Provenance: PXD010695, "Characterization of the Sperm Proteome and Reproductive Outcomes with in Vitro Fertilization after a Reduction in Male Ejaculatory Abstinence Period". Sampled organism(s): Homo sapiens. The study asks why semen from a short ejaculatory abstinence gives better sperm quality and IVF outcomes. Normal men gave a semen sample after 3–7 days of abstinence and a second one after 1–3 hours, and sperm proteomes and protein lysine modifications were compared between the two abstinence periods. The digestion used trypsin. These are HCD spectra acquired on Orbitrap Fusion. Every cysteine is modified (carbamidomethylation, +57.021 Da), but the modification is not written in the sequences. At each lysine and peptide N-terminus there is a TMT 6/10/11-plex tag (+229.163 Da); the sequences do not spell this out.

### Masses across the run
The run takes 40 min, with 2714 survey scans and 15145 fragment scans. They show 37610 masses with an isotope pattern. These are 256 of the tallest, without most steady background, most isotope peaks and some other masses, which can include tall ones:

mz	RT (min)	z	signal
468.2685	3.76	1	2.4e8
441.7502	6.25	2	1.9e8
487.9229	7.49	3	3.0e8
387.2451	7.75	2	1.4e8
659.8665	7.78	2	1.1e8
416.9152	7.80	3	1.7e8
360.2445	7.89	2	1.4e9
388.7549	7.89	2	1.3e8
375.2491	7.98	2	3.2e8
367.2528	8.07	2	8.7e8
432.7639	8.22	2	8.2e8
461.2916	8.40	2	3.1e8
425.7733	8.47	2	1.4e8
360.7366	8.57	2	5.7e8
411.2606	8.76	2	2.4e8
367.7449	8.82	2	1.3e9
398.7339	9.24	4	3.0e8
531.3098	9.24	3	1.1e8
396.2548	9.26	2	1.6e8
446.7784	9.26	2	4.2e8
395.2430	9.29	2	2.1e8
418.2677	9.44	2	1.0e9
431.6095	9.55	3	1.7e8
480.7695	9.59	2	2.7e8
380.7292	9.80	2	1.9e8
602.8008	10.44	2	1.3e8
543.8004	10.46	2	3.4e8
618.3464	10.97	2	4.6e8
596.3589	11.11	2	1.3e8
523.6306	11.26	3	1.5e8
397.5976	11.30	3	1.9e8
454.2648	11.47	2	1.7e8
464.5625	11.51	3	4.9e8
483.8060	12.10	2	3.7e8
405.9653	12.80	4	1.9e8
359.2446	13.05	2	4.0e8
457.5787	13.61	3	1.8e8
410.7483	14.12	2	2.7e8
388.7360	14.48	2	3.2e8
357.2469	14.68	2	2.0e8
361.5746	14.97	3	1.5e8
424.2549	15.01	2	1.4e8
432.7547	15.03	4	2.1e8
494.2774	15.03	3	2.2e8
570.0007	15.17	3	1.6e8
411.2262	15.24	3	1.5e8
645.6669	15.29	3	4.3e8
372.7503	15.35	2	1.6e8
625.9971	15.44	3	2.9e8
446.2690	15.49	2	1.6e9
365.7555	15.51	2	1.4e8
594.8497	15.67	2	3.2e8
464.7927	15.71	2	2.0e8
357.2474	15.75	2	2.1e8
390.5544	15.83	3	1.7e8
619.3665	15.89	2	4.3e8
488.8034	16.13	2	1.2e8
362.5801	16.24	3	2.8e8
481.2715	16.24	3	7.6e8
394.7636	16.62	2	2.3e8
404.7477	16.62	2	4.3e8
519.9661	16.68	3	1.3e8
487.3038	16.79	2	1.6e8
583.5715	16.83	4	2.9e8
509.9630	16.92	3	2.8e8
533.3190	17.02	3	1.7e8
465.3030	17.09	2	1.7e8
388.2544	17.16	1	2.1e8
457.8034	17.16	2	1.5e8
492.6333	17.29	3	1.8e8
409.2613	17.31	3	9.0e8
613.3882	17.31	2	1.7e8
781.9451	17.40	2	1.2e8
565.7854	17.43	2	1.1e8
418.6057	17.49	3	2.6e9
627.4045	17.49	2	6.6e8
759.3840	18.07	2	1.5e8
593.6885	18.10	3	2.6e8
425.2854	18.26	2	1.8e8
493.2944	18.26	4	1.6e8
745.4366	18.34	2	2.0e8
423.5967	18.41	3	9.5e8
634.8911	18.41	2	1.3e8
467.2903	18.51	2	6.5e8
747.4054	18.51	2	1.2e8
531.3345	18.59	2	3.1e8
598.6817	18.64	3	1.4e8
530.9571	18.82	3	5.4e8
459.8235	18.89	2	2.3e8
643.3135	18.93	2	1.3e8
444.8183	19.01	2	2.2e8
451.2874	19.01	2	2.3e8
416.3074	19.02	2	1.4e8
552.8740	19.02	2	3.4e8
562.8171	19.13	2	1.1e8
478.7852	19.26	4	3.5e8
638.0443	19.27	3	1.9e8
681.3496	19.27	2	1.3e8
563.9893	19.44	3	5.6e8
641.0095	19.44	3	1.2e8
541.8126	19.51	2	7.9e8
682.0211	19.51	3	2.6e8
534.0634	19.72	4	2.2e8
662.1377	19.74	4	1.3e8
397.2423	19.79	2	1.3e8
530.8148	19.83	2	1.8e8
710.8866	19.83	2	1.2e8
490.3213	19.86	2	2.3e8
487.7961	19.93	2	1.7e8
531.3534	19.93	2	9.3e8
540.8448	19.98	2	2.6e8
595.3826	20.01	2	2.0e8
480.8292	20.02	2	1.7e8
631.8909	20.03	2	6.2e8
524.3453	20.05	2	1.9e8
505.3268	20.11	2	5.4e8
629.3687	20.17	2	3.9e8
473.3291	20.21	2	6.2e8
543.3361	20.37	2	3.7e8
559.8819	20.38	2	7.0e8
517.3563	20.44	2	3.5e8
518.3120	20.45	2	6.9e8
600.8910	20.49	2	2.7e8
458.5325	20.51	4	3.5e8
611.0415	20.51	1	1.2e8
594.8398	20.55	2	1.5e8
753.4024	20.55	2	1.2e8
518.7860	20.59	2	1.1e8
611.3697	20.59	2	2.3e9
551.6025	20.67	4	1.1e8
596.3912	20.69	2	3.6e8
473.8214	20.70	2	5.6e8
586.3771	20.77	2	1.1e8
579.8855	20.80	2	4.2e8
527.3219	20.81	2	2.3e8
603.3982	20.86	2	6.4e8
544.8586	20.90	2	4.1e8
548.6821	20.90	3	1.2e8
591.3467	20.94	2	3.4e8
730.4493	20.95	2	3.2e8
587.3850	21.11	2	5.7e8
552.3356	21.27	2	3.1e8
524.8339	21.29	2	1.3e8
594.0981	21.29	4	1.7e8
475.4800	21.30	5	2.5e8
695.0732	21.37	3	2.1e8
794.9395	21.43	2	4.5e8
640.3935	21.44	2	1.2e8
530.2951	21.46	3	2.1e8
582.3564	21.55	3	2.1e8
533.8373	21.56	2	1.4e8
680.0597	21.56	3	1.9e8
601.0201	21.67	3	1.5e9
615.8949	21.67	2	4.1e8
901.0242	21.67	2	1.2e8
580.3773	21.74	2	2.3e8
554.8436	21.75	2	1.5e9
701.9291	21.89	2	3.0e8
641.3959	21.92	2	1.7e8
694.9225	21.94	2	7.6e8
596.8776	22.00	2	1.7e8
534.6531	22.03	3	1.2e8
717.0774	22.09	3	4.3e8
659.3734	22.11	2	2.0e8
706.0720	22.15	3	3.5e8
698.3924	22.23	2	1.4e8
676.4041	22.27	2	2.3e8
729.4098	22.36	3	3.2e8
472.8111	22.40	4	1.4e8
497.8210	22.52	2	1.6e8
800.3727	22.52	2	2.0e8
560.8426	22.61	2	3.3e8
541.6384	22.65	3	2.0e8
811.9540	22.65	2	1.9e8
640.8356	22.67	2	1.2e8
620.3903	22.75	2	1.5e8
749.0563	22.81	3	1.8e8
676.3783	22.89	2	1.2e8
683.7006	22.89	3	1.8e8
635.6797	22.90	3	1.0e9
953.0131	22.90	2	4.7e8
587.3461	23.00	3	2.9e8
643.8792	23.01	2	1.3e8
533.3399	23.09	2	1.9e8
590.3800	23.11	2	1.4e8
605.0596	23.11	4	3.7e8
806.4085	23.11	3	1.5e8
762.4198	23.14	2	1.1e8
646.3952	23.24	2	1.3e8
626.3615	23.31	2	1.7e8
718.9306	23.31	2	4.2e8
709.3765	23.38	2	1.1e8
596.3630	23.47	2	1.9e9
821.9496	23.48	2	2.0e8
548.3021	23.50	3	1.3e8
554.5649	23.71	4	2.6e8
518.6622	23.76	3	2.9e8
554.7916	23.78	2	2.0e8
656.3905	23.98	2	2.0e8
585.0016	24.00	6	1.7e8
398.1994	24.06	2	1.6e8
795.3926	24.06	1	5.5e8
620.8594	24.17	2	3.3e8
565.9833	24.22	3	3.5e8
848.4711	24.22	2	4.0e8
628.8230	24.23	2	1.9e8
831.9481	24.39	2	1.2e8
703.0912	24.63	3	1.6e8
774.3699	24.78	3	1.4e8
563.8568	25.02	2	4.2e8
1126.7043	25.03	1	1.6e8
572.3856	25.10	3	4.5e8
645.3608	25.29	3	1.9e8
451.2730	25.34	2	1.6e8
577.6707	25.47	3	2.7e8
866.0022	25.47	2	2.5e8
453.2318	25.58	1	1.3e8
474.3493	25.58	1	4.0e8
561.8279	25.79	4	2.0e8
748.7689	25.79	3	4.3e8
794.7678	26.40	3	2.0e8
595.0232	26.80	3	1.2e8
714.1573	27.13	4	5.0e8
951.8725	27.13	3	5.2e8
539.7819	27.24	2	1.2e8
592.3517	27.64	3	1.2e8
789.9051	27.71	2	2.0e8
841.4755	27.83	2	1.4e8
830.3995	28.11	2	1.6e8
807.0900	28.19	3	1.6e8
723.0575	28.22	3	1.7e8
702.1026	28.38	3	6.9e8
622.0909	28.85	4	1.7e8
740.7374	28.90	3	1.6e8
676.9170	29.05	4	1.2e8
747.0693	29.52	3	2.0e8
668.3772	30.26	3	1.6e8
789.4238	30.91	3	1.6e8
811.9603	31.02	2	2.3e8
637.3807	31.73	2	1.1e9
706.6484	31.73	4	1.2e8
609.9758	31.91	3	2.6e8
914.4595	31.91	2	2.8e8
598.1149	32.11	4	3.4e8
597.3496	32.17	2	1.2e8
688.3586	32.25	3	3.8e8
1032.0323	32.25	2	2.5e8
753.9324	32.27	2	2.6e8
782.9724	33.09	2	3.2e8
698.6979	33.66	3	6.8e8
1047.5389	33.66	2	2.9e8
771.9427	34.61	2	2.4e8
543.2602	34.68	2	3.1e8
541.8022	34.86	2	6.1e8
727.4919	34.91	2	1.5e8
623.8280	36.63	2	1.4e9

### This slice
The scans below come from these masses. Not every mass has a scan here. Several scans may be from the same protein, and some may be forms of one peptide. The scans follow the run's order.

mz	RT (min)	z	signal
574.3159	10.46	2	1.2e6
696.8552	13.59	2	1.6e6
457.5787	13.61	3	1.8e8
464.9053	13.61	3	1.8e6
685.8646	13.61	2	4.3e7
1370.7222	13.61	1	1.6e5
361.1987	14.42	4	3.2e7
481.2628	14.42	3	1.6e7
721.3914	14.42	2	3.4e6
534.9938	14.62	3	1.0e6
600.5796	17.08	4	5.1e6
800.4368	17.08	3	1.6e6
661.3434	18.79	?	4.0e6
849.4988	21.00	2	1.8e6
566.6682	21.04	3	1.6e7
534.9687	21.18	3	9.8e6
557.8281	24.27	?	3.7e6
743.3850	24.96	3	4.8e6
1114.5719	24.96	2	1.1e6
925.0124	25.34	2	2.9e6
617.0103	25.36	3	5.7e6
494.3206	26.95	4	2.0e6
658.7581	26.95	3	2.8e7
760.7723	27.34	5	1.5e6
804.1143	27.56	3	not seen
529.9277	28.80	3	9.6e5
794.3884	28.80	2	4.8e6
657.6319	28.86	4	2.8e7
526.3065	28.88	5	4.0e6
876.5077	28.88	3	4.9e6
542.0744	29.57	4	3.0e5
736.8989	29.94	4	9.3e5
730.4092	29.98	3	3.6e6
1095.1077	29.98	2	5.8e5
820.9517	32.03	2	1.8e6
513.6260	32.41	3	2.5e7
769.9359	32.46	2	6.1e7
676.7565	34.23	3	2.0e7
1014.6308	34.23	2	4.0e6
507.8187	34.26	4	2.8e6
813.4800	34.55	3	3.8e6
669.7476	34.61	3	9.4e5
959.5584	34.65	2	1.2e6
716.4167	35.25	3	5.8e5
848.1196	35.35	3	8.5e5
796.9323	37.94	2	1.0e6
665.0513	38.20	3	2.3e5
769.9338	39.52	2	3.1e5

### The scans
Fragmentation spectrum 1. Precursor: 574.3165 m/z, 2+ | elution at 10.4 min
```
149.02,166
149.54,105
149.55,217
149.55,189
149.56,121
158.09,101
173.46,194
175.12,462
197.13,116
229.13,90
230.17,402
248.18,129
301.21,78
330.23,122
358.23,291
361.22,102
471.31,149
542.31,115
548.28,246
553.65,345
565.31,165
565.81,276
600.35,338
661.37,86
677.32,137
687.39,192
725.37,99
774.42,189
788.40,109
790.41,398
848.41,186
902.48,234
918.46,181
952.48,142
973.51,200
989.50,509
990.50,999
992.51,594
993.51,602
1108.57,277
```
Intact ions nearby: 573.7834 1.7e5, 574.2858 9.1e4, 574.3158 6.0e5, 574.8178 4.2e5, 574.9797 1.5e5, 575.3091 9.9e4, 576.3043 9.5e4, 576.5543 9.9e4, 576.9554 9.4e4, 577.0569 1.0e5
Best match: QLESSQAR
Certainty: 99%
Protein: E3 ubiquitin-protein ligase UBR4 (UBR4, Q5T4S7)
What each peak is:
175.12  y1
230.17  intact tag
790.41  y7
600.35  b3
358.23  b1
565.81  precursor-NH3++
548.28  y5
902.48  b6
973.51  b7
687.39  b4
774.42  b5
565.31  precursor-H2O++
471.31  b2
677.32  y6
330.23  a1
158.09  y1-NH3
229.13  y2-NH3

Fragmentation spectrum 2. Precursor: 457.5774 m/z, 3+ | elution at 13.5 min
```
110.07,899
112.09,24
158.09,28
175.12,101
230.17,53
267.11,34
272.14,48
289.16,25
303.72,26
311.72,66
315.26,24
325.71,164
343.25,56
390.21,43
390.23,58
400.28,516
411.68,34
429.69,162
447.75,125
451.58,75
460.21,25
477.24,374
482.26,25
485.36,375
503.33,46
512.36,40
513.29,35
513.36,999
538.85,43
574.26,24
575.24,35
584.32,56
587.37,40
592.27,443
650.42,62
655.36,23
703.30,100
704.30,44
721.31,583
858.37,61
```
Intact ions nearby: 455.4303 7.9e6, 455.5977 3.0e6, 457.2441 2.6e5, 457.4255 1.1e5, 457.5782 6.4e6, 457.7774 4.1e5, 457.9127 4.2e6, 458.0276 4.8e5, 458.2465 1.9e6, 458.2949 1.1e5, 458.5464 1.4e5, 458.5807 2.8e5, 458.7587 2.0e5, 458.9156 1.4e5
Best match: LGIHEDSTNR
Certainty: 90%
Protein: Heat shock protein HSP 90-beta (HSP90AB1, P08238)
What each peak is:
513.36  b3
110.07  immonium H
721.31  y6
400.28  b2
592.27  y5
485.36  a3
477.24  y4
325.71  b4++
429.69  y7++
447.75  b6++
175.12  y1
703.30  y6-H2O
451.58  precursor-H2O+++
650.42  b4
858.37  y7
390.23  b5++
343.25  b1
230.17  intact tag
272.14  y2-NH3
390.21  y3
575.24  y5-NH3
267.11  int. HE
158.09  y1-NH3
460.21  y4-NH3
289.16  y2
482.26  b7-H2O++
112.09  immonium R-NH3
574.26  y5-H2O
315.26  a1

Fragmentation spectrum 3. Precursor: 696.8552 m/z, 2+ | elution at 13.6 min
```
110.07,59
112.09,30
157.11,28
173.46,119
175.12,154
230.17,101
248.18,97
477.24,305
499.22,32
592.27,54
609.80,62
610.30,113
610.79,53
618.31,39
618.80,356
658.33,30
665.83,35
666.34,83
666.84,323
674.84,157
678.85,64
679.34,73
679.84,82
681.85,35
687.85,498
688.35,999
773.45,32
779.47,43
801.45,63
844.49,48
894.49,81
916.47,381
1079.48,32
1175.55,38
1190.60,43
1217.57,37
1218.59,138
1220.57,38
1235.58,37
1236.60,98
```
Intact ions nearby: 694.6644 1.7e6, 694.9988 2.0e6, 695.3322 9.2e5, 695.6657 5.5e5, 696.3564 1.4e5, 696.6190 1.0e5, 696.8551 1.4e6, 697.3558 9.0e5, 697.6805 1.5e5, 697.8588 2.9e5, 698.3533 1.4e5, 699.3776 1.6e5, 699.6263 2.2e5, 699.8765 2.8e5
Best match: no reliable match

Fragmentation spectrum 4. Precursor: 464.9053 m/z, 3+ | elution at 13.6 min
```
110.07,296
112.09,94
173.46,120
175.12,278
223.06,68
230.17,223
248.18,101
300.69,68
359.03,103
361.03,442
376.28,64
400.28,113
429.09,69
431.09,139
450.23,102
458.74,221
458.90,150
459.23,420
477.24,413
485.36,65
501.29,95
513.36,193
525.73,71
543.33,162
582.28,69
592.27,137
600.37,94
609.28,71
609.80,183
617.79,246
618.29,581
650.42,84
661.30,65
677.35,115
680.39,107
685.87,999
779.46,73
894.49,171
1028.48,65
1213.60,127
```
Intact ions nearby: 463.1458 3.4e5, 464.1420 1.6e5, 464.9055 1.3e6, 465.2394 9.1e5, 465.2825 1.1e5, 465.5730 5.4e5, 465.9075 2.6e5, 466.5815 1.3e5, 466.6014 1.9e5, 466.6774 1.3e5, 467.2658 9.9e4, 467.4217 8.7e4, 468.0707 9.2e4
Relative to scan 2, this peptide measures about 21.98 Da heavier. The peaks in common include scan 2's b2, b3, b4, y1, y4 and y5. Shifted by that mass, divided by the ion's charge: that scan's b6++ to 458.74.
Best match: LGIHEDSTNR with a sodium ion in place of a proton (+21.982 Da); the site is not settled
Certainty: 90%
Protein: Heat shock protein HSP 90-beta (HSP90AB1, P08238)
What each peak is:
459.23  precursor-NH3+++
477.24  y4
110.07  immonium H
175.12  y1
230.17  intact tag
458.74  b6++
513.36  b3
609.80  b9++
458.90  precursor-H2O+++
592.27  y5
400.28  b2
112.09  immonium R-NH3
650.42  b4
525.73  y9++
485.36  a3

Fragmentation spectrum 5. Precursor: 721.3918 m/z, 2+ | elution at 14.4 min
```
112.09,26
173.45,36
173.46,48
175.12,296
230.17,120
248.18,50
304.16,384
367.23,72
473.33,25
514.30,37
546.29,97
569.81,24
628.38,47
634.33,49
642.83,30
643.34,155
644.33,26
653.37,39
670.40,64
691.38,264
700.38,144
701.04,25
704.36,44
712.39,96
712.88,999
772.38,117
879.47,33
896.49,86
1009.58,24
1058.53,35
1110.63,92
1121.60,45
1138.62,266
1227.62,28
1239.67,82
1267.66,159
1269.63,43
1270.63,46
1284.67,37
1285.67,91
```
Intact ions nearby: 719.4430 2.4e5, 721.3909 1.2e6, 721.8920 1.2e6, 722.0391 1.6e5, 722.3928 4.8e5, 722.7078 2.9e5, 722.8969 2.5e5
Best match: HFRPELEER
Certainty: 99%
Protein: NADH dehydrogenase [ubiquinone] flavoprotein 1, mitochondrial (NDUFV1, P49821)
What each peak is:
712.88  precursor-NH3++
304.16  y2
175.12  y1
1138.62  b7
1267.66  b8
230.17  intact tag
772.38  y6
546.29  y4
712.39  precursor-H2O++
1110.63  a7
896.49  b5
1239.67  a8
367.23  b1
670.40  b3
634.33  b8++
1121.60  b7-NH3
653.37  b3-NH3
514.30  b2
1058.53  y8-NH3
879.47  b5-NH3
112.09  immonium R-NH3
569.81  b7++
1009.58  b6

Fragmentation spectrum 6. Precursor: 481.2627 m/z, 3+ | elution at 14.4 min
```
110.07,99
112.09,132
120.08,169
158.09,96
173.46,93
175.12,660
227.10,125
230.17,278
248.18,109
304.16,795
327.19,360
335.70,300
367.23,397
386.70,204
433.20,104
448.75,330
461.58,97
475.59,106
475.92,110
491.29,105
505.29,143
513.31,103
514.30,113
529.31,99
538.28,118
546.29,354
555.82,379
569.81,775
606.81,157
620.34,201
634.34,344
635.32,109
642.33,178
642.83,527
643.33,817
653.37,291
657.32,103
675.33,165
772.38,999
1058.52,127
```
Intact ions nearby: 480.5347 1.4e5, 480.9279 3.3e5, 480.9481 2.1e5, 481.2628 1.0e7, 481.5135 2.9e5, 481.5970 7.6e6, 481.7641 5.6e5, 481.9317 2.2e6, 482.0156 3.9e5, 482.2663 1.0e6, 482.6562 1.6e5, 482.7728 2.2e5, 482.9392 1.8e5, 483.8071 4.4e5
The same neutral mass as scan 5, at another charge and at about the same time. Shared peaks include scan 5's b1, b2, b7++, b8++, y1, y2, y4 and y6.
Best match: HFRPELEER
Certainty: 99%
Protein: NADH dehydrogenase [ubiquinone] flavoprotein 1, mitochondrial (NDUFV1, P49821)
What each peak is:
772.38  y6
304.16  y2
569.81  b7++
175.12  y1
367.23  b1
327.19  b3-NH3++
546.29  y4
634.34  b8++
448.75  b5++
335.70  b3++
653.37  b3-NH3
230.17  intact tag
386.70  y6++
120.08  immonium F
675.33  y5
505.29  b6++
112.09  immonium R-NH3
1058.52  y8-NH3
227.10  int. PE
538.28  y8++
514.30  b2
475.92  precursor-NH3+++ 13C
475.59  precursor-NH3+++
433.20  y3
657.32  y5-H2O
110.07  immonium H
158.09  y1-NH3

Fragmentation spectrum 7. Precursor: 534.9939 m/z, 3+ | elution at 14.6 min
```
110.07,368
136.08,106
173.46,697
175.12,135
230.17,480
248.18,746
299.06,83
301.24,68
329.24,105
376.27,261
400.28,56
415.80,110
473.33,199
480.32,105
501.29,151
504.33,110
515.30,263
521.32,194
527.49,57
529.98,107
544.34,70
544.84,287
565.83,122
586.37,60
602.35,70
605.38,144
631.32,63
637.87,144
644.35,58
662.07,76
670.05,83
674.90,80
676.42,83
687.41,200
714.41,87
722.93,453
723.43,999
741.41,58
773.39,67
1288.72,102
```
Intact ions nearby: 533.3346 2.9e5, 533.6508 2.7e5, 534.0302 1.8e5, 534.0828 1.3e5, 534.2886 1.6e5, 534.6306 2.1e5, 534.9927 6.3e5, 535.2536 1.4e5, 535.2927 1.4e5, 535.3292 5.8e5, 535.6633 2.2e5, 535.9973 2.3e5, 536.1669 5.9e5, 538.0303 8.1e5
Best match: VADEEKPK
Certainty: 99%
Protein: E3 ubiquitin-protein ligase UBR4 (UBR4, Q5T4S7)
What each peak is:
230.17  intact tag
544.84  y5++
515.30  b3
376.27  y1
473.33  y2
637.87  y7++
565.83  b6++
415.80  y3++
480.32  y4++
329.24  b1
602.35  y6++
301.24  a1
773.39  b5
644.35  b4
400.28  b2

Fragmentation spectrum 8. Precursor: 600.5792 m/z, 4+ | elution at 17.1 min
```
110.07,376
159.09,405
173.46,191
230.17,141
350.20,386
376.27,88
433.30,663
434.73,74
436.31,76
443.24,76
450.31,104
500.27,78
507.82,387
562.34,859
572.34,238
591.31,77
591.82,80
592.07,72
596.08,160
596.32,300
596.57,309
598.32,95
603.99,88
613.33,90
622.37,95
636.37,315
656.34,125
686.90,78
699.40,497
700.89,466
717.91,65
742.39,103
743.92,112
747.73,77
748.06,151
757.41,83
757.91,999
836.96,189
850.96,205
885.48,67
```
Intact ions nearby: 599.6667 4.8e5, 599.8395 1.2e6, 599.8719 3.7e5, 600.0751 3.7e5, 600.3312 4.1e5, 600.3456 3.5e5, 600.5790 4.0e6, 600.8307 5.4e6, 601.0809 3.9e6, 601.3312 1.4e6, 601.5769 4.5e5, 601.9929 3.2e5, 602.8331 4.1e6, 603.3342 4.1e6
Best match: KAAGIDEQENWHEGK
Certainty: 99%
Protein: Cytosol aminopeptidase (LAP3, P28838)
What each peak is:
757.91  b10++
562.34  y3
433.30  y2
699.40  y4
700.89  b9++
159.09  immonium W
507.82  b6++
350.20  y4++
110.07  immonium H
636.37  b8++
596.57  precursor-NH3++++ 13C
596.32  precursor-NH3++++
572.34  b7++
850.96  b11++
596.08  precursor-H2O++++
230.17  intact tag
656.34  b13+++
450.31  b5++
613.33  b12+++
376.27  y1
500.27  y6++
443.24  y5++
434.73  y5-NH3++
885.48  y5

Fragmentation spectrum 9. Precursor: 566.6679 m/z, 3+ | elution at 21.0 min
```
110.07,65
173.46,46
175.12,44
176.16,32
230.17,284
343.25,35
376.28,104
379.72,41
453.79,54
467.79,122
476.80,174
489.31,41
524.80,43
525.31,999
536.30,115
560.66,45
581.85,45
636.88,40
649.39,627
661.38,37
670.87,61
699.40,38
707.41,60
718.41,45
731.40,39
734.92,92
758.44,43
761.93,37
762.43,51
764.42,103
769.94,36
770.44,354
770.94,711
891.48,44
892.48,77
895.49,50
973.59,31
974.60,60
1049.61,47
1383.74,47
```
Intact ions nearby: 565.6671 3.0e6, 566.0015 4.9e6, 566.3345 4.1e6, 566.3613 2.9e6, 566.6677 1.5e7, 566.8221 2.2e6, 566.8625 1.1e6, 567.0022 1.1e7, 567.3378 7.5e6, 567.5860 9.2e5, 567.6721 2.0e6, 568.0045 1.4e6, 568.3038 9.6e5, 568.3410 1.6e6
Best match: AKFEN[Deamidated]LCK
Certainty: 99%
Protein: Heat shock protein HSP 90-beta (HSP90AB1, P08238) (or a close relative)
What each peak is:
525.31  b5++
649.39  y3
230.17  intact tag
467.79  b4++
536.30  y2
376.28  y1
764.42  y4
1049.61  b5
560.66  precursor-H2O+++
581.85  b6++
699.40  y7++

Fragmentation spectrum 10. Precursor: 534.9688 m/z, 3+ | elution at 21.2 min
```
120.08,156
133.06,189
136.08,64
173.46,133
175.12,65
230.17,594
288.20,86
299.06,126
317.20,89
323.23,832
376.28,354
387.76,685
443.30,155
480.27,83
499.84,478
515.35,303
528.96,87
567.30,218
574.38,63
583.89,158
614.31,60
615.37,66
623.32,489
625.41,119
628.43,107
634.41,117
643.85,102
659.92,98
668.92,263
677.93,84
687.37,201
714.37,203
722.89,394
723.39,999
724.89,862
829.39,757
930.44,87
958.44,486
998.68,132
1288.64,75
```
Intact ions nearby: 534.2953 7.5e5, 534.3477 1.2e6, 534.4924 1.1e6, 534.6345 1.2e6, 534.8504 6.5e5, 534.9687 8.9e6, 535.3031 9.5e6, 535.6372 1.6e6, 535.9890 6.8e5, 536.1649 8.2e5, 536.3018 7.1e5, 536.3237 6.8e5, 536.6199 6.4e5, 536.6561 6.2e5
Best match: SYSFDEIRK
Certainty: 99%
Protein: Nicotinamide phosphoribosyltransferase (NAMPT, P43490)
What each peak is:
323.23  y3++
829.39  b5
387.76  y4++
230.17  intact tag
958.44  b6
376.28  y1
515.35  y2-NH3
567.30  b3
714.37  b4
120.08  immonium F
628.43  y3-NH3
643.85  y8++
317.20  b1
930.44  a6
528.96  precursor-H2O+++
480.27  b2
136.08  immonium Y
614.31  b8++

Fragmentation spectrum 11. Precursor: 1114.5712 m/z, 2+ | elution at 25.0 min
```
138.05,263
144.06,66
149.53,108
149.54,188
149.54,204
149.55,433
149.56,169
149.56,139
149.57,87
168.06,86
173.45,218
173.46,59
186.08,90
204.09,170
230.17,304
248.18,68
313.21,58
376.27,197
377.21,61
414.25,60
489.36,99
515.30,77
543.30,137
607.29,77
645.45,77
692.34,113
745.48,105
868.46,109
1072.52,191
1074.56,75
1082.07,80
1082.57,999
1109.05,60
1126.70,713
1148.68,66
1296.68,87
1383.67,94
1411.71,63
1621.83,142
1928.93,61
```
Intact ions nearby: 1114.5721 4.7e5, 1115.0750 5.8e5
Best match: M[Oxidation]TEPIDEYCVQQLK
Certainty: 90%
Protein: Heat shock protein HSP 90-beta (HSP90AB1, P08238) (or a close relative)
What each peak is:
1082.57  precursor-CH4SO++
230.17  intact tag
376.27  y1
1621.83  y11
543.30  b3-CH4SO
868.46  b6-CH4SO
745.48  y4
489.36  y2
1296.68  y8
607.29  b3
1411.71  y9
377.21  b1
414.25  b2-CH4SO

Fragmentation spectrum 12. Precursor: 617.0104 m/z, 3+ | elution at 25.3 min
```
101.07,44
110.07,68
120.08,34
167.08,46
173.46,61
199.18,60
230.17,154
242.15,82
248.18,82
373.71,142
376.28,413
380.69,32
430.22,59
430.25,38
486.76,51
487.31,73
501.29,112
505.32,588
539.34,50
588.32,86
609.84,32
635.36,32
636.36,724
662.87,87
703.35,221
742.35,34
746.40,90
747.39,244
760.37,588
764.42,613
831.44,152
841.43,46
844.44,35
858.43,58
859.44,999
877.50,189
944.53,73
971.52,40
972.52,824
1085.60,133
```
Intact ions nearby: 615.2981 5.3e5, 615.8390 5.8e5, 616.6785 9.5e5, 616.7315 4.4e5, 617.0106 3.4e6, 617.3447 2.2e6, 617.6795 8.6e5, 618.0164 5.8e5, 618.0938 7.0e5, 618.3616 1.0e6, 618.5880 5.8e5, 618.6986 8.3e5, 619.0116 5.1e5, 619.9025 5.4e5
Best match: EAASN[Deamidated]GVLIQMEK
Certainty: 99%
Protein: Cerebellin-1 (CBLN1, P23435)
What each peak is:
859.44  b7
972.52  b8
636.36  y3
764.42  y4
505.32  y2
760.37  b6
376.28  y1
747.39  y4-NH3
703.35  b5
877.50  y5
230.17  intact tag
831.44  a7
373.71  y4-H2O++
1085.60  b9
501.29  b3
746.40  y4-H2O
588.32  b4
242.15  int. IQ
487.31  y2-H2O
944.53  a8
841.43  b7-H2O
101.07  immonium Q
430.25  b2

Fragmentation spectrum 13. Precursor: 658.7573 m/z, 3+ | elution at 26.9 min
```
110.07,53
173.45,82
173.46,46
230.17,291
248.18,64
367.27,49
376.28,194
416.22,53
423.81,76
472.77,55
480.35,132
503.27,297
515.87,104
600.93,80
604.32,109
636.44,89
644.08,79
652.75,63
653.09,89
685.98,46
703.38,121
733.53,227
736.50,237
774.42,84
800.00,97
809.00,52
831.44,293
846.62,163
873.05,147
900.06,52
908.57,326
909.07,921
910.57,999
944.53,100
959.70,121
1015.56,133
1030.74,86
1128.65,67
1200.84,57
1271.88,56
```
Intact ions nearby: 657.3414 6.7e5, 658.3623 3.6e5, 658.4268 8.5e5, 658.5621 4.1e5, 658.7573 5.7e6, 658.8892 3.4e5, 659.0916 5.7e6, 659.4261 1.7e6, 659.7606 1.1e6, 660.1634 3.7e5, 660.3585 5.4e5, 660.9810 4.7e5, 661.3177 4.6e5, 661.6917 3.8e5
Best match: GTDTVAGLALIKK
Certainty: 99%
Protein: Nicotinamide phosphoribosyltransferase (NAMPT, P43490)
What each peak is:
503.27  b3
831.44  b7
230.17  intact tag
736.50  y10++
733.53  y2
376.28  y1
846.62  y3
1015.56  b9
480.35  y4++
959.70  y4
703.38  b5
604.32  b4
515.87  y5++
944.53  b8
800.00  b12++
653.09  precursor-H2O+++ 13C
636.44  y8++
1030.74  y5
774.42  b6
600.93  y7++
423.81  y3++
1128.65  b10
652.75  precursor-H2O+++
1200.84  y7
1271.88  y8
367.27  y2++
685.98  y9++

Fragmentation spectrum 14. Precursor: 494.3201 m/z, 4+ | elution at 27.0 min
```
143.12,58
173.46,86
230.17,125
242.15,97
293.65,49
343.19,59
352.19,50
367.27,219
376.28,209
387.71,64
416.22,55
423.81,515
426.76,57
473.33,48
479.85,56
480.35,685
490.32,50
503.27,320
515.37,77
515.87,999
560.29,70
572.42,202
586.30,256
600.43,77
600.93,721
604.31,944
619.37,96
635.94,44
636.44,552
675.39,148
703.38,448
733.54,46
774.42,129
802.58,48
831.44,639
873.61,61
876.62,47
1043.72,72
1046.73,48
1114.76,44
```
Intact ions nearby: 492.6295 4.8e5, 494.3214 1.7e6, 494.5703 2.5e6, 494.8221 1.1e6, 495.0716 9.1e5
Same neutral mass as scan 13, in a different charge state and at about the same time. Shared peaks include that scan's y1, y2, y2++, y3++, y4++, y5++, y7++ and y8++.
Best match: GTDTVAGLALIKK
Certainty: 99%
Protein: Nicotinamide phosphoribosyltransferase (NAMPT, P43490)
What each peak is:
515.87  y5++
604.31  b4
600.93  y7++
480.35  y4++
831.44  b7
636.44  y8++
423.81  y3++
703.38  b5
503.27  b3
586.30  b4-H2O
367.27  y2++
376.28  y1
572.42  y6++
675.39  a5
774.42  b6
230.17  intact tag
242.15  int. AGL
733.54  y2

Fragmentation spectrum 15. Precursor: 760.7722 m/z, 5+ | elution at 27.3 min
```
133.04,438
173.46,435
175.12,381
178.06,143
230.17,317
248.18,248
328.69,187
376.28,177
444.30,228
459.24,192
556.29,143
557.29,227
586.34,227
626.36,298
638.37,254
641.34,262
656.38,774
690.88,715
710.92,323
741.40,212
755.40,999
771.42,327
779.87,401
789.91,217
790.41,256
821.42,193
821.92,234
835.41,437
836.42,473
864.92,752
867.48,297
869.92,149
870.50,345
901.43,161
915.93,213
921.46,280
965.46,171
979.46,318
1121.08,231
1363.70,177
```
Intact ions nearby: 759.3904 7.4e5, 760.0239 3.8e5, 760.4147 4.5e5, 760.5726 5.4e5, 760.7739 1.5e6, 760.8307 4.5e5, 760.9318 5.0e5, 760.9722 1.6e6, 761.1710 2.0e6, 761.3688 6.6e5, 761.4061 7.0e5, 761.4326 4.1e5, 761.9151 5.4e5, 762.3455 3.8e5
Best match: AVGEPMRPLAEECCQLGLGLCDQVDDPDLRR with an M+1 precursor
Certainty: 90%
Protein: Importin-4 (IPO4, Q8TEX9)
What each peak is:
755.40  b12++
656.38  y5
864.92  y15++
690.88  b11++
836.42  y14++
133.04  immonium C(cam)
835.41  b13++
779.87  y13++
175.12  y1
979.46  b15++
230.17  intact tag
626.36  b10++
921.46  y16++
638.37  y5-H2O
444.30  y3
586.34  b4
557.29  y9++
328.69  y5++

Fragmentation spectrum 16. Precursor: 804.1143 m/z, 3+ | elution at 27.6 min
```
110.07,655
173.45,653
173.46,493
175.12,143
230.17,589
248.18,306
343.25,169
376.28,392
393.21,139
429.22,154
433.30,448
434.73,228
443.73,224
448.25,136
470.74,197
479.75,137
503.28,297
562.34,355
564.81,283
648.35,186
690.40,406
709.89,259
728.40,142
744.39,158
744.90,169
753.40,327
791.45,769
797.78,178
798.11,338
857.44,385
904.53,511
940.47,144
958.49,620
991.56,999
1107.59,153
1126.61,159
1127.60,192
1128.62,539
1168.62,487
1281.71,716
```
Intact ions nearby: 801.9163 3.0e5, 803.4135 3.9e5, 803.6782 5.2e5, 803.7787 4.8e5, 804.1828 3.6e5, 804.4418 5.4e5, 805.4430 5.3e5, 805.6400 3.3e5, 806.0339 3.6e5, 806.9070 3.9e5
Best match: ICPQETPLLHSLTQEGK with an M+1 precursor
Certainty: 99%
Protein: Protein Shroom2 (SHROOM2, Q13796)
What each peak is:
991.56  y7
791.45  y5
1281.71  b9
110.07  immonium H
958.49  b6
230.17  intact tag
1128.62  y8
904.53  y6
1168.62  b8
433.30  y2
690.40  y4
376.28  y1
857.44  b5
562.34  y3
798.11  precursor-NH3+++
753.40  b11++
503.28  b2
564.81  y8++
709.89  b10++
797.78  precursor-H2O+++
343.25  b1
744.39  b11-H2O++
940.47  b6-H2O
728.40  b4

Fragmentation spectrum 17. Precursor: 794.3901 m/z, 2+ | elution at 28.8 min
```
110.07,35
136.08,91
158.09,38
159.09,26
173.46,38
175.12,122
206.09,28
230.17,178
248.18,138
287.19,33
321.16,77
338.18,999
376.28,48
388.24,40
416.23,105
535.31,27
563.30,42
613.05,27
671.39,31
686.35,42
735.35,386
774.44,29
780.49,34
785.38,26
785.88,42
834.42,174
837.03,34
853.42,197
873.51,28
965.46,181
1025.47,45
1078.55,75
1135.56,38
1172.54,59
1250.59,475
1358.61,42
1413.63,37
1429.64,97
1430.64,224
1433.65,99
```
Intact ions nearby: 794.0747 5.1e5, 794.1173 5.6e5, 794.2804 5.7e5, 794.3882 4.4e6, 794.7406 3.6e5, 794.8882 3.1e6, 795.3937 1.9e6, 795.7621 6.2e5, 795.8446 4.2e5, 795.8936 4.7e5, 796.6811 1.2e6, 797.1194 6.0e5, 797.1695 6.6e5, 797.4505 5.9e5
Best match: GEFGDVMLGDYR
Certainty: 99%
Protein: Tyrosine-protein kinase CSK (CSK, P41240)
What each peak is:
338.18  y2
1250.59  b10
735.35  b5
853.42  y7
965.46  b7
230.17  intact tag
834.42  b6
175.12  y1
416.23  b2
136.08  immonium Y
321.16  y2-NH3
1078.55  b8
1172.54  y10
1025.47  y9
785.88  precursor-NH3++
563.30  b3
388.24  a2
158.09  y1-NH3
1135.56  b9
287.19  b1
535.31  a3
785.38  precursor-H2O++

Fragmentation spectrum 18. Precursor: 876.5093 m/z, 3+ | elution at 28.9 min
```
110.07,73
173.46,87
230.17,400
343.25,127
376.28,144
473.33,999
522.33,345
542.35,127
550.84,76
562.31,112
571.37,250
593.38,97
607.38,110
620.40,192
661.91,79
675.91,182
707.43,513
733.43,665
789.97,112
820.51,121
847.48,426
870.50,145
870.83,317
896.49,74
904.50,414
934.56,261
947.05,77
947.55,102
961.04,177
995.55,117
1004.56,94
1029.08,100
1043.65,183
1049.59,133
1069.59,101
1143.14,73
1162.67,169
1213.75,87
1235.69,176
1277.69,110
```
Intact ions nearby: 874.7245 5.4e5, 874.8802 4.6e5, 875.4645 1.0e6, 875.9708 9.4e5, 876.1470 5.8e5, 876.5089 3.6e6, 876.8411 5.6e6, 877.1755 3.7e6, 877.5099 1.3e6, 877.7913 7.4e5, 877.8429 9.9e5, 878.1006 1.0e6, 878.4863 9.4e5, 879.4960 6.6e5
Best match: IIDKN[Deamidated]GIHDLDNISFPK
Certainty: 99%
Protein: Proteasome subunit beta type-2 (PSMB2, P49721)
What each peak is:
473.33  y2
733.43  b9++
707.43  y4
847.48  b11++
904.50  b12++
230.17  intact tag
522.33  b5++
870.83  precursor-NH3+++
934.56  y6
571.37  b3
620.40  y3
1043.65  b5
675.91  b8++
961.04  b13++
1162.67  y8
870.50  precursor-H2O+++
376.28  y1
1049.59  y7
343.25  b1
820.51  y5
995.55  b14-H2O++
789.97  b10++
607.38  b7++
1277.69  y9
1069.59  b15-NH3++
1029.08  y14++
1004.56  b14++
1213.75  b7
550.84  b6++
1143.14  y16++
110.07  immonium H

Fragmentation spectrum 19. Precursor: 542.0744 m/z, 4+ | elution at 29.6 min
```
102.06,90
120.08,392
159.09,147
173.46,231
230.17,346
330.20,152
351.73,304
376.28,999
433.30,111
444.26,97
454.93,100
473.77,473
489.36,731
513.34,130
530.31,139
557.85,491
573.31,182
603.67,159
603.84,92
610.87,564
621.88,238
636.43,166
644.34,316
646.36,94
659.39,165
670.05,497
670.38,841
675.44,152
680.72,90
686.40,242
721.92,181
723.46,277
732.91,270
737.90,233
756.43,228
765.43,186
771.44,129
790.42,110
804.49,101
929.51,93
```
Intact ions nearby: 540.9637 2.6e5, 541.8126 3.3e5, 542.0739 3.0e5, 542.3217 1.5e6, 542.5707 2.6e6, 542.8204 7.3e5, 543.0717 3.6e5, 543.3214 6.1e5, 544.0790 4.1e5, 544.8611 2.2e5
Best match: DVEALKQEASFLK
Certainty: 99%
Protein: Conserved oligomeric Golgi complex subunit 7 (COG7, P83436)
What each peak is:
376.28  y1
489.36  y2
557.85  b6++
120.08  immonium F
230.17  intact tag
644.34  b4
723.46  y4
686.40  b8++
621.88  b7++
756.43  b10-H2O++
765.43  b10++
573.31  b3
721.92  b9++
636.43  y3
444.26  b2
102.06  immonium E

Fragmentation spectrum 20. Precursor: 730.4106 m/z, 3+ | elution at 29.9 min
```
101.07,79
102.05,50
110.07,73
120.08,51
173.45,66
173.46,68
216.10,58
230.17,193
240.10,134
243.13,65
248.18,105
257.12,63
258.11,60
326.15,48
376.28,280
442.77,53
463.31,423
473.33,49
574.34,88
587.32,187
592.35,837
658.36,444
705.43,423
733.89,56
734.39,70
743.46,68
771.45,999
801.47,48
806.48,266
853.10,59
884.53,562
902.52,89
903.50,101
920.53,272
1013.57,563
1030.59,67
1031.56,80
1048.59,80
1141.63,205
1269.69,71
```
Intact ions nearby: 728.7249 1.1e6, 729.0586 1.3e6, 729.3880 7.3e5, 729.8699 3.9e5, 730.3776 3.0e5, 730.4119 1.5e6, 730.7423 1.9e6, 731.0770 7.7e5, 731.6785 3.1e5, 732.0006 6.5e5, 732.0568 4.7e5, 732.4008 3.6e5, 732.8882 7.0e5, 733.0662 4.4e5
Best match: ELDALLEQQNTIESK
Certainty: 99%
Protein: Conserved oligomeric Golgi complex subunit 4 (COG4, Q9H9E3)
What each peak is:
771.45  b5
592.35  y3
1013.57  b7
884.53  b6
658.36  b4
705.43  y4
463.31  y2
376.28  y1
920.53  y6
806.48  y5
1141.63  b8
230.17  intact tag
587.32  b3
240.10  int. EQ-H2O
903.50  y6-NH3
902.52  y6-H2O
574.34  y3-H2O
1048.59  y7
1031.56  y7-NH3
101.07  immonium Q
1269.69  b9
243.13  int. LE
257.12  int. QQ
258.11  int. EQ
216.10  int. NT
102.05  immonium E

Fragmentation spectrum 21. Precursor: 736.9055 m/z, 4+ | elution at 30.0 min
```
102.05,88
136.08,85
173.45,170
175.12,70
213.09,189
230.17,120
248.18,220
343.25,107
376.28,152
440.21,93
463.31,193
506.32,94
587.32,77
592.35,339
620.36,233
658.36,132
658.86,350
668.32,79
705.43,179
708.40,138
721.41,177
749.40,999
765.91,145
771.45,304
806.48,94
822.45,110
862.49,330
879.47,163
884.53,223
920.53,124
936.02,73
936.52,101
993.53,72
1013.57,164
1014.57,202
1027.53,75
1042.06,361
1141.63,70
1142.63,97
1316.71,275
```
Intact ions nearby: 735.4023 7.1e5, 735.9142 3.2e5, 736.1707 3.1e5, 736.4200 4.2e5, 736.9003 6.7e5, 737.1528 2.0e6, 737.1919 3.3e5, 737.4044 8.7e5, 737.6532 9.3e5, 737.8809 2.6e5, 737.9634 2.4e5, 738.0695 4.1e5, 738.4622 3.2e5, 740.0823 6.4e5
Best match: ELDALLEQQN[Deamidated]TIESKM[Oxidation]VTLHR with an M+1 precursor
Certainty: 35%
Could also be: ELDALLEQQNTIESKM[Oxidation]VTLHR with an M+2 precursor 35%; ELDALLEQQ[Deamidated]NTIESKM[Oxidation]VTLHR with an M+1 precursor 10%
Protein: Conserved oligomeric Golgi complex subunit 4 (COG4, Q9H9E3), if the peptide is right
What each peak is (best match):
771.45  b5
1316.71  b19++
884.53  b6
1014.57  b7 13C
721.41  y10-NH3++
1013.57  b7
658.36  b4
230.17  intact tag
1142.63  b8 13C
102.05  immonium E
587.32  b3
175.12  y1
1141.63  b8

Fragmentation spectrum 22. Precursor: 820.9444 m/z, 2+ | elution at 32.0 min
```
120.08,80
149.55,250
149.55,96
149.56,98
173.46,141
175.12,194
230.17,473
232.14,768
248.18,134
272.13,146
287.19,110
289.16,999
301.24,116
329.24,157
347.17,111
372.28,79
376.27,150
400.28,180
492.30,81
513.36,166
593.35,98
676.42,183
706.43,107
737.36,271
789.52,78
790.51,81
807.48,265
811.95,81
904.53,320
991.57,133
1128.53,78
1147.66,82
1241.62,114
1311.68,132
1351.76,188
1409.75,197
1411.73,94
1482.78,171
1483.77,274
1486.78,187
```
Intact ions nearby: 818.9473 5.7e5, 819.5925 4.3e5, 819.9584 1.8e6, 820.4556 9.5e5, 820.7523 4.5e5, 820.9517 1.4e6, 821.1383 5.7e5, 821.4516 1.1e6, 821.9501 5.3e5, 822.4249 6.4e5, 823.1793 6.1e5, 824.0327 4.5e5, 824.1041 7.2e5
Best match: GILYIDSVGFN[Deamidated]GR
Certainty: 99%
Protein: Pantothenate kinase 2, mitochondrial (PANK2, Q9BZ23)
What each peak is:
232.14  y2
230.17  intact tag
904.53  b6
737.36  y7
1409.75  b11
175.12  y1
676.42  b4
400.28  b2
513.36  b3
991.57  b7
1241.62  y11
347.17  y3
287.19  b1
1147.66  b9
811.95  precursor-H2O++
120.08  immonium F
372.28  a2
1128.53  y10

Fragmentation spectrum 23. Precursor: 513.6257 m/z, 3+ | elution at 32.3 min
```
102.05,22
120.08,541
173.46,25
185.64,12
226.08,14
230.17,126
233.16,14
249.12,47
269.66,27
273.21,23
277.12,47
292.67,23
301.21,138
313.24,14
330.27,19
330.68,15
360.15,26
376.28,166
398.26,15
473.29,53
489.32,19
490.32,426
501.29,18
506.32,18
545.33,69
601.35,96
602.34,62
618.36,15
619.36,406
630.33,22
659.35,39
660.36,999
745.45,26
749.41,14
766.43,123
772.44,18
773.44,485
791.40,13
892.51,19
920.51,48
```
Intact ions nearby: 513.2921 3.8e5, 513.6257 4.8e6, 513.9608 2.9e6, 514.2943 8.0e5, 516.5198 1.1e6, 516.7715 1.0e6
Best match: APFDLFENK
Certainty: 99%
Protein: Heat shock protein HSP 90-beta (HSP90AB1, P08238) (or a close relative)
What each peak is:
660.36  b4
120.08  immonium F
773.44  b5
490.32  y2
619.36  y3
376.28  y1
301.21  b1
230.17  intact tag
766.43  y4
601.35  y3-H2O
545.33  b3
602.34  y3-NH3
473.29  y2-NH3
920.51  b6
249.12  int. FE-CO
277.12  int. FE
360.15  int. PFD
745.45  a5
273.21  a1
102.05  immonium E
892.51  a6
398.26  b2
749.41  y4-NH3

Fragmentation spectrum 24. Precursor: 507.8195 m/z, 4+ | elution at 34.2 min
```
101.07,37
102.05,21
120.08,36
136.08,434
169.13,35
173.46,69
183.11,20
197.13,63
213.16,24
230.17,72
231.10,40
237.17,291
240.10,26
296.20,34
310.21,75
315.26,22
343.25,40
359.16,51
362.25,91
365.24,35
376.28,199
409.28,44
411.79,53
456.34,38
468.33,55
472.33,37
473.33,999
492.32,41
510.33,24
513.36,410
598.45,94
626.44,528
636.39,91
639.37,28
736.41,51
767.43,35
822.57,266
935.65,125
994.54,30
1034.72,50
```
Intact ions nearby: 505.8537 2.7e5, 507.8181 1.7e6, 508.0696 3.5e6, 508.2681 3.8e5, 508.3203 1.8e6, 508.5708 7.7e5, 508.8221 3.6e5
Best match: ILGIPVIVTEQYPK
Certainty: 99%
Protein: Isochorismatase domain-containing protein 1 (ISOC1, Q96CN7)
What each peak is:
473.33  y2
626.44  b4
136.08  immonium Y
513.36  b3
237.17  y2++
822.57  b6
376.28  y1
935.65  b7
598.45  a4
636.39  y3
310.21  int. IPV
230.17  intact tag
197.13  int. PV
359.16  int. TEQ
1034.72  b8
409.28  int. PVIV
343.25  b1
231.10  int. TE
456.34  b2
101.07  immonium Q
169.13  int. PV-CO
994.54  y6
639.37  int. PVIVTE
510.33  int. PVIVT
213.16  int. VI
315.26  a1
102.05  immonium E

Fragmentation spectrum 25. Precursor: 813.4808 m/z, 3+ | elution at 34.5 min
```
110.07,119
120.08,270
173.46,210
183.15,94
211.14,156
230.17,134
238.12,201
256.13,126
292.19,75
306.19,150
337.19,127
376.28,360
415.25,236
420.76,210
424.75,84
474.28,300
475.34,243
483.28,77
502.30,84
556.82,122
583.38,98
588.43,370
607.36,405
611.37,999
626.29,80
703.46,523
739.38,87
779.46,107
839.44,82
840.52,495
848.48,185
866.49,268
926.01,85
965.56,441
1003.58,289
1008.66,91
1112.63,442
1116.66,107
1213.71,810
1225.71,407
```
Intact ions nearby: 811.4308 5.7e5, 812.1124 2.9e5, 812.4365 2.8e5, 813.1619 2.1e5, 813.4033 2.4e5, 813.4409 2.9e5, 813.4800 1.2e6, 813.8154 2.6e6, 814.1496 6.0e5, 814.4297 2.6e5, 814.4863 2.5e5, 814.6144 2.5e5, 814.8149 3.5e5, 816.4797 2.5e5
Best match: ANPVPASVFLPLYHDLVK
Certainty: 99%
Protein: Protein FAM161A (FAM161A, Q3B820)
What each peak is:
611.37  b4
1213.71  y8
703.46  y4
840.52  y5
1112.63  b9
965.56  b8
1225.71  b10
607.36  y8++
588.43  y3
376.28  y1
1003.58  y6
120.08  immonium F
866.49  b7
475.34  y2
415.25  b2
420.76  y5++
238.12  int. PAS-H2O
848.48  b7-H2O
211.14  int. LP
230.17  intact tag
256.13  int. PAS
110.07  immonium H
1116.66  y7
779.46  b6
583.38  a4
183.15  int. LP-CO
739.38  int. PLYHDL
926.01  b15++
502.30  y6++
626.29  int. PLYHD

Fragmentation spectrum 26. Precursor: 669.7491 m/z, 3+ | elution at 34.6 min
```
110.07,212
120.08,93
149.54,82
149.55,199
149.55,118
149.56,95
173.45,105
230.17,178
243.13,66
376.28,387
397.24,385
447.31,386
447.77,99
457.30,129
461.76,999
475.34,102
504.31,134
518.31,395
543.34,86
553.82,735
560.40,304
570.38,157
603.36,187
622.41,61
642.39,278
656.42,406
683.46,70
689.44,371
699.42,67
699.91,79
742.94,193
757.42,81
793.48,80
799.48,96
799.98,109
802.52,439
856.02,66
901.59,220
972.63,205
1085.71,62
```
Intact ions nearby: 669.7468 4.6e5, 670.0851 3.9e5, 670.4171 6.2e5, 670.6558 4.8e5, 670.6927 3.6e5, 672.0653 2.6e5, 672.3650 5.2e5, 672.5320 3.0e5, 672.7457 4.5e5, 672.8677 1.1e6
Best match: AEILHEIAVLELAK
Certainty: 99%
Protein: Serine/threonine-protein kinase 17B (STK17B, O94768)
What each peak is:
461.76  b6++
553.82  b8++
802.52  y5
656.42  b4
518.31  b7++
376.28  y1
447.31  y2
397.24  b5++
689.44  y4
560.40  y3
901.59  y6
110.07  immonium H
972.63  y7
603.36  b9++
230.17  intact tag
543.34  b3
793.48  b5
243.13  int. EI
1085.71  y8

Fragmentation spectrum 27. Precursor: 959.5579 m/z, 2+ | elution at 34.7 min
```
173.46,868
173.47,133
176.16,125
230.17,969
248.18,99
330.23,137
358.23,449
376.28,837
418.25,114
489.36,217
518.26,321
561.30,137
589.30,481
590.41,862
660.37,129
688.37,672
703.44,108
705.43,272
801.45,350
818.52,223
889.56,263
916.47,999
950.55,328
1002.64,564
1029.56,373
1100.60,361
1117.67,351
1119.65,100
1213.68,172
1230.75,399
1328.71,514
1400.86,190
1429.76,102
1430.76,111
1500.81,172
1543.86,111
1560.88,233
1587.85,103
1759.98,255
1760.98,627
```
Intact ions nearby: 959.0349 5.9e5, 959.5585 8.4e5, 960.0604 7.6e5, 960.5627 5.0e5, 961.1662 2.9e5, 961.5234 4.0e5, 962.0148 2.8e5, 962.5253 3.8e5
Best match: QCAVLDLALDTIK
Certainty: 99%
Protein: Protein unc-13 homolog B (UNC13B, O14795)
What each peak is:
916.47  b6
230.17  intact tag
590.41  y3
376.28  y1
688.37  b4
1002.64  y7
1328.71  b10
589.30  b3
358.23  b1
1230.75  y9
1029.56  b7
1100.60  b8
1117.67  y8
801.45  b5
950.55  precursor-H2O++
518.26  b2
705.43  y4
889.56  y6
1560.88  y12
818.52  y5
489.36  y2
1400.86  y11
1213.68  b9
330.23  a1
561.30  a3
660.37  a4
1430.76  b11 13C
1543.86  y12-NH3
1429.76  b11

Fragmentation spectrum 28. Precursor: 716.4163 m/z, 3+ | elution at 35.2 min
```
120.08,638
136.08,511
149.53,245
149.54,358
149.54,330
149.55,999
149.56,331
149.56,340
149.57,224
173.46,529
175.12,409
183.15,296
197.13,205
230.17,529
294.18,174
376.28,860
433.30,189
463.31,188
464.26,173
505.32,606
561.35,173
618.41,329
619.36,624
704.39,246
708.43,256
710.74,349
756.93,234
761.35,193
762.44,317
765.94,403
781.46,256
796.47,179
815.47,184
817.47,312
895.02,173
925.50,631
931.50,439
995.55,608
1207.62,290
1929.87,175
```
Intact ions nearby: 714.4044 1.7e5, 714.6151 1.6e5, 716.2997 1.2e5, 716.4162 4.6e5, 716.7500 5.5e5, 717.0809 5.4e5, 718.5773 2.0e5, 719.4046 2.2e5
Best match: ELLFREEALLSVLTER
Certainty: 90%
Protein: 5-oxoprolinase (OPLAH, O14841)
What each peak is:
120.08  immonium F
230.17  intact tag
175.12  y1
765.94  b11++
710.74  precursor-NH3+++
817.47  y7
704.39  y6
756.93  b11-H2O++
815.47  b12++
895.02  y15++

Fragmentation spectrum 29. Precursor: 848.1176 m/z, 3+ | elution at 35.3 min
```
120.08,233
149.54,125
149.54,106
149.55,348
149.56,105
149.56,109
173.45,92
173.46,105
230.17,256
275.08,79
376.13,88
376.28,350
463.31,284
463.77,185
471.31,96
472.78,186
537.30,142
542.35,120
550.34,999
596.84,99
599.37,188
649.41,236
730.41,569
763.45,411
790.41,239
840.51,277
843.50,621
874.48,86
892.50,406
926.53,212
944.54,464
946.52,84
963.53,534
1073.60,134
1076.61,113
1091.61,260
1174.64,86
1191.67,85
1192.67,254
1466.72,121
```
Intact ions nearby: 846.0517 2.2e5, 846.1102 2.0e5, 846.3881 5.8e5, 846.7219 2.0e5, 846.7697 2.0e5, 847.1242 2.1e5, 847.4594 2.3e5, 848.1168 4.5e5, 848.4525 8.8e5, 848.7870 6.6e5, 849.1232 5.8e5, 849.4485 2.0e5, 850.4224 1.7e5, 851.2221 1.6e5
Best match: QLAGMITFTCNLAENVSSK
Certainty: 99%
Protein: Conserved oligomeric Golgi complex subunit 4 (COG4, Q9H9E3)
What each peak is:
550.34  y3
843.50  b6
730.41  b5
963.53  y7
944.54  b7
763.45  y5
892.50  y6
376.28  y1
463.31  y2
1091.61  b8
230.17  intact tag
1192.67  b9
649.41  y4
120.08  immonium F
926.53  b7-H2O
599.37  b4
1073.60  b8-H2O
1466.72  b11
542.35  b3
1076.61  y8
471.31  b2
376.13  int. TCN
874.48  y6-H2O
1174.64  b9-H2O
275.08  int. CN

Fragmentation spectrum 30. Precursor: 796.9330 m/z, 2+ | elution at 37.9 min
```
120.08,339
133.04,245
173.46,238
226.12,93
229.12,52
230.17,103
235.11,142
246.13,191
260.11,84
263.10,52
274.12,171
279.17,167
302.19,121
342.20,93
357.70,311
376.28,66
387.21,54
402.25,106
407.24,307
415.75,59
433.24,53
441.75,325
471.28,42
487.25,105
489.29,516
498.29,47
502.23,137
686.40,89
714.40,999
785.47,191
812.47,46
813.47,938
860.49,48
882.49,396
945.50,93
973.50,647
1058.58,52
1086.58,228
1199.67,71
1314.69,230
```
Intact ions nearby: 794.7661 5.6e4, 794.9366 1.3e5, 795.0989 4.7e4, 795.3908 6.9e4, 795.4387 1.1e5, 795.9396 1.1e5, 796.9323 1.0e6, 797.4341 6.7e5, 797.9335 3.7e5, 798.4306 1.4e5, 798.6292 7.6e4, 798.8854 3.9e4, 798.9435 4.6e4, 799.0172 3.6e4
Best match: TASPQVCILDFI
Certainty: 99%
Protein: Kelch domain-containing protein 9 (KLHDC9, Q8NEP7)
What each peak is:
714.40  b5
813.47  b6
973.50  b7
489.29  b3
120.08  immonium F
133.04  immonium C(cam)
1314.69  b10
1086.58  b8
246.13  int. CI-CO
785.47  a6
274.12  int. CI
279.17  y2
235.11  int. DF-CO
502.23  int. CILD
402.25  b2
230.17  intact tag
226.12  int. PQ
342.20  int. ILD
945.50  a7
686.40  a5
260.11  int. VC
1199.67  b9
387.21  int. CIL
229.12  int. LD
263.10  int. DF
1058.58  a8
471.28  b3-H2O

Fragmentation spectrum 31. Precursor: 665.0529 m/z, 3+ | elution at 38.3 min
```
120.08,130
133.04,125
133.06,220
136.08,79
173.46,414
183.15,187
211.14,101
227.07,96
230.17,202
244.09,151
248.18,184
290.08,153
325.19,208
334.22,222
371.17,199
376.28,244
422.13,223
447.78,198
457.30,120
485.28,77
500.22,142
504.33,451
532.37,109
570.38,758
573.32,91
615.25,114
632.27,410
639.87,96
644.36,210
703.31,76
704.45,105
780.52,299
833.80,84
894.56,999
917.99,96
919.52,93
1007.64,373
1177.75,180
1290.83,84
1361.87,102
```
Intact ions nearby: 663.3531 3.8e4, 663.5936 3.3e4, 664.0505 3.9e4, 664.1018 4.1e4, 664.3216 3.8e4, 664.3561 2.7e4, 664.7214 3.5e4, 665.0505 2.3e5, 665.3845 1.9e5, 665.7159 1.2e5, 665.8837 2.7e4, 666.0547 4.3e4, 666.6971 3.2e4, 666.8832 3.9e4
Best match: LNLPINIIGLAPLCEN
Certainty: 99%
Protein: Cytosol aminopeptidase (LAP3, P28838)
What each peak is:
894.56  b6
570.38  b3
632.27  y5
1007.64  b7
780.52  b5
422.13  y3
133.06  y1
325.19  int. NLP
230.17  intact tag
371.17  int. PLC
183.15  int. LP-CO
1177.75  b9
290.08  int. CE
244.09  y2-H2O
500.22  int. PLCE
133.04  immonium C(cam)
457.30  b2
615.25  y5-NH3
1361.87  b11
211.14  int. LP
1290.83  b10
703.31  y6

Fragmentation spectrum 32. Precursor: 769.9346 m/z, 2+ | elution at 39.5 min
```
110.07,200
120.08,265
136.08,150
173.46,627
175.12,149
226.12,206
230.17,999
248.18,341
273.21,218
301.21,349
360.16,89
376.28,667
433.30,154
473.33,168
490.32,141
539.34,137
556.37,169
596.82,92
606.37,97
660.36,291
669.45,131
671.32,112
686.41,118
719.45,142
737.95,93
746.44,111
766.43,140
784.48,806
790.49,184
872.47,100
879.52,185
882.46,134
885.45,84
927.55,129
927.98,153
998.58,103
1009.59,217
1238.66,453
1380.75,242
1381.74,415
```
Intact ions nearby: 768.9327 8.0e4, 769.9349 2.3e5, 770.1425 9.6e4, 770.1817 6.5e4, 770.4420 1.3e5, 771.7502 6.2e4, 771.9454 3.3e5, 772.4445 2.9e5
The same neutral mass as scan 23, at another charge, but 7 min later. Recurring here: scan 23's b1, b4, y1, y2 and y4.
Best match: APFDLFENK
Certainty: 99%
Protein: Heat shock protein HSP 90-beta (HSP90AB1, P08238) (or a close relative)
What each peak is:
230.17  intact tag
376.28  y1
1238.66  y8
301.21  b1
660.36  b4
120.08  immonium F
273.21  a1
879.52  y5
490.32  y2
766.43  y4
360.16  int. PFD

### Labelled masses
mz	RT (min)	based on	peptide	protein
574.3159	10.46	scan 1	QLESSQAR	UBR4
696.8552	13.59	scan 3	no label	-
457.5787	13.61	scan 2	LGIHEDSTNR	HSP90AB1
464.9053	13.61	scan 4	LGIHEDSTNR with a sodium ion in place of a proton (+21.982 Da) (unlocalised)	HSP90AB1
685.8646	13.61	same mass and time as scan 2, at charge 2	LGIHEDSTNR	HSP90AB1
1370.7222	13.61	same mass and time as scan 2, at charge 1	LGIHEDSTNR	HSP90AB1
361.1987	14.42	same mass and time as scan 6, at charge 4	HFRPELEER	NDUFV1
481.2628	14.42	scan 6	HFRPELEER	NDUFV1
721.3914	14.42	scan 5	HFRPELEER	NDUFV1
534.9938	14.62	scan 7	VADEEKPK	UBR4
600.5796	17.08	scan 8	KAAGIDEQENWHEGK	LAP3
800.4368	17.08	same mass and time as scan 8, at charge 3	KAAGIDEQENWHEGK	LAP3
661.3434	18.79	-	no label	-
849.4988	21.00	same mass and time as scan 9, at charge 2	AKFEN[Deamidated]LCK	HSP90AB1 (or a close relative)
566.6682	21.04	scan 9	AKFEN[Deamidated]LCK	HSP90AB1 (or a close relative)
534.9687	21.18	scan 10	SYSFDEIRK	NAMPT
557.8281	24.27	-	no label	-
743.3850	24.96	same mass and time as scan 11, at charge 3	M[Oxidation]TEPIDEYCVQQLK	HSP90AB1 (or a close relative)
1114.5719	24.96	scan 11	M[Oxidation]TEPIDEYCVQQLK	HSP90AB1 (or a close relative)
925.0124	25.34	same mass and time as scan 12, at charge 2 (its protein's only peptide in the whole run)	EAASN[Deamidated]GVLIQMEK	CBLN1 (rests on one peptide)
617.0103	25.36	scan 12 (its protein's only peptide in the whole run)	EAASN[Deamidated]GVLIQMEK	CBLN1 (rests on one peptide)
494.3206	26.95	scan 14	GTDTVAGLALIKK	NAMPT
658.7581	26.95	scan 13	GTDTVAGLALIKK	NAMPT
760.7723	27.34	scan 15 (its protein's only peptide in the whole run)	AVGEPMRPLAEECCQLGLGLCDQVDDPDLRR with an M+1 precursor	IPO4 (rests on one peptide)
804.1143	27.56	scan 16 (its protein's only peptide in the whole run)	ICPQETPLLHSLTQEGK with an M+1 precursor	SHROOM2 (rests on one peptide)
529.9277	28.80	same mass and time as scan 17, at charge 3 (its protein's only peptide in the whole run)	GEFGDVMLGDYR	CSK (rests on one peptide)
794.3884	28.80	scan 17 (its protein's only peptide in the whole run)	GEFGDVMLGDYR	CSK (rests on one peptide)
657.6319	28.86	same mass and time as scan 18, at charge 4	IIDKN[Deamidated]GIHDLDNISFPK	PSMB2
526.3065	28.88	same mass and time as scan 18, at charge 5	IIDKN[Deamidated]GIHDLDNISFPK	PSMB2
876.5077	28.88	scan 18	IIDKN[Deamidated]GIHDLDNISFPK	PSMB2
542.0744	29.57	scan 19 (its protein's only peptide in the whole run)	DVEALKQEASFLK	COG7 (rests on one peptide)
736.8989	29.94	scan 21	ELDALLEQQN[Deamidated]TIESKM[Oxidation]VTLHR with an M+1 precursor (only a guess)	COG4, if the peptide is right
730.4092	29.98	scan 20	ELDALLEQQNTIESK	COG4
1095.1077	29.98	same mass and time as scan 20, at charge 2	ELDALLEQQNTIESK	COG4
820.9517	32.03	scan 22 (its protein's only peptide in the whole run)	GILYIDSVGFN[Deamidated]GR	PANK2 (rests on one peptide)
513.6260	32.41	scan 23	APFDLFENK	HSP90AB1 (or a close relative)
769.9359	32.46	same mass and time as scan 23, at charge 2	APFDLFENK	HSP90AB1 (or a close relative)
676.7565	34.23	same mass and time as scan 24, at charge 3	ILGIPVIVTEQYPK	ISOC1
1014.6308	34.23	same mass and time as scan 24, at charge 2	ILGIPVIVTEQYPK	ISOC1
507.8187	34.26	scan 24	ILGIPVIVTEQYPK	ISOC1
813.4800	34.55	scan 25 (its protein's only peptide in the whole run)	ANPVPASVFLPLYHDLVK	FAM161A (rests on one peptide)
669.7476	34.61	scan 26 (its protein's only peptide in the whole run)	AEILHEIAVLELAK	STK17B (rests on one peptide)
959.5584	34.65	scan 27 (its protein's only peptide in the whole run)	QCAVLDLALDTIK	UNC13B (rests on one peptide)
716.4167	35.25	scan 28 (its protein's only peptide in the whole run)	ELLFREEALLSVLTER	OPLAH (rests on one peptide)
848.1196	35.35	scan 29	QLAGMITFTCNLAENVSSK	COG4
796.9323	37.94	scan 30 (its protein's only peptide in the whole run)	TASPQVCILDFI	KLHDC9 (rests on one peptide)
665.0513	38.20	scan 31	LNLPINIIGLAPLCEN	LAP3
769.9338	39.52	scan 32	APFDLFENK	HSP90AB1 (or a close relative)

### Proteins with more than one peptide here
- Scans 1 and 7: 2 peptides of E3 ubiquitin-protein ligase UBR4 (UBR4, Q5T4S7). These scans cover residues 1387-1394 and 1777-1784 of its 5183 residues.
- Scans 2, 4, 9, 11, 23 and 32: 4 peptides of Heat shock protein HSP 90-beta (HSP90AB1, P08238). These scans cover residues 339-347, 439-448, 513-526 and 558-565 of its 724 residues. 3 of the peptides could also come from a close relative.
- Scans 8 and 31: 2 peptides of Cytosol aminopeptidase (LAP3, P28838). These scans cover residues 104-118 and 322-337 of its 519 residues.
- Scans 10, 13 and 14: 2 peptides of Nicotinamide phosphoribosyltransferase (NAMPT, P43490). These scans cover residues 217-229 and 470-478 of its 491 residues.
- Scans 20 and 29: 2 peptides of Conserved oligomeric Golgi complex subunit 4 (COG4, Q9H9E3). These scans cover residues 59-73 and 93-111 of its 785 residues. Scan 21 may belong here too.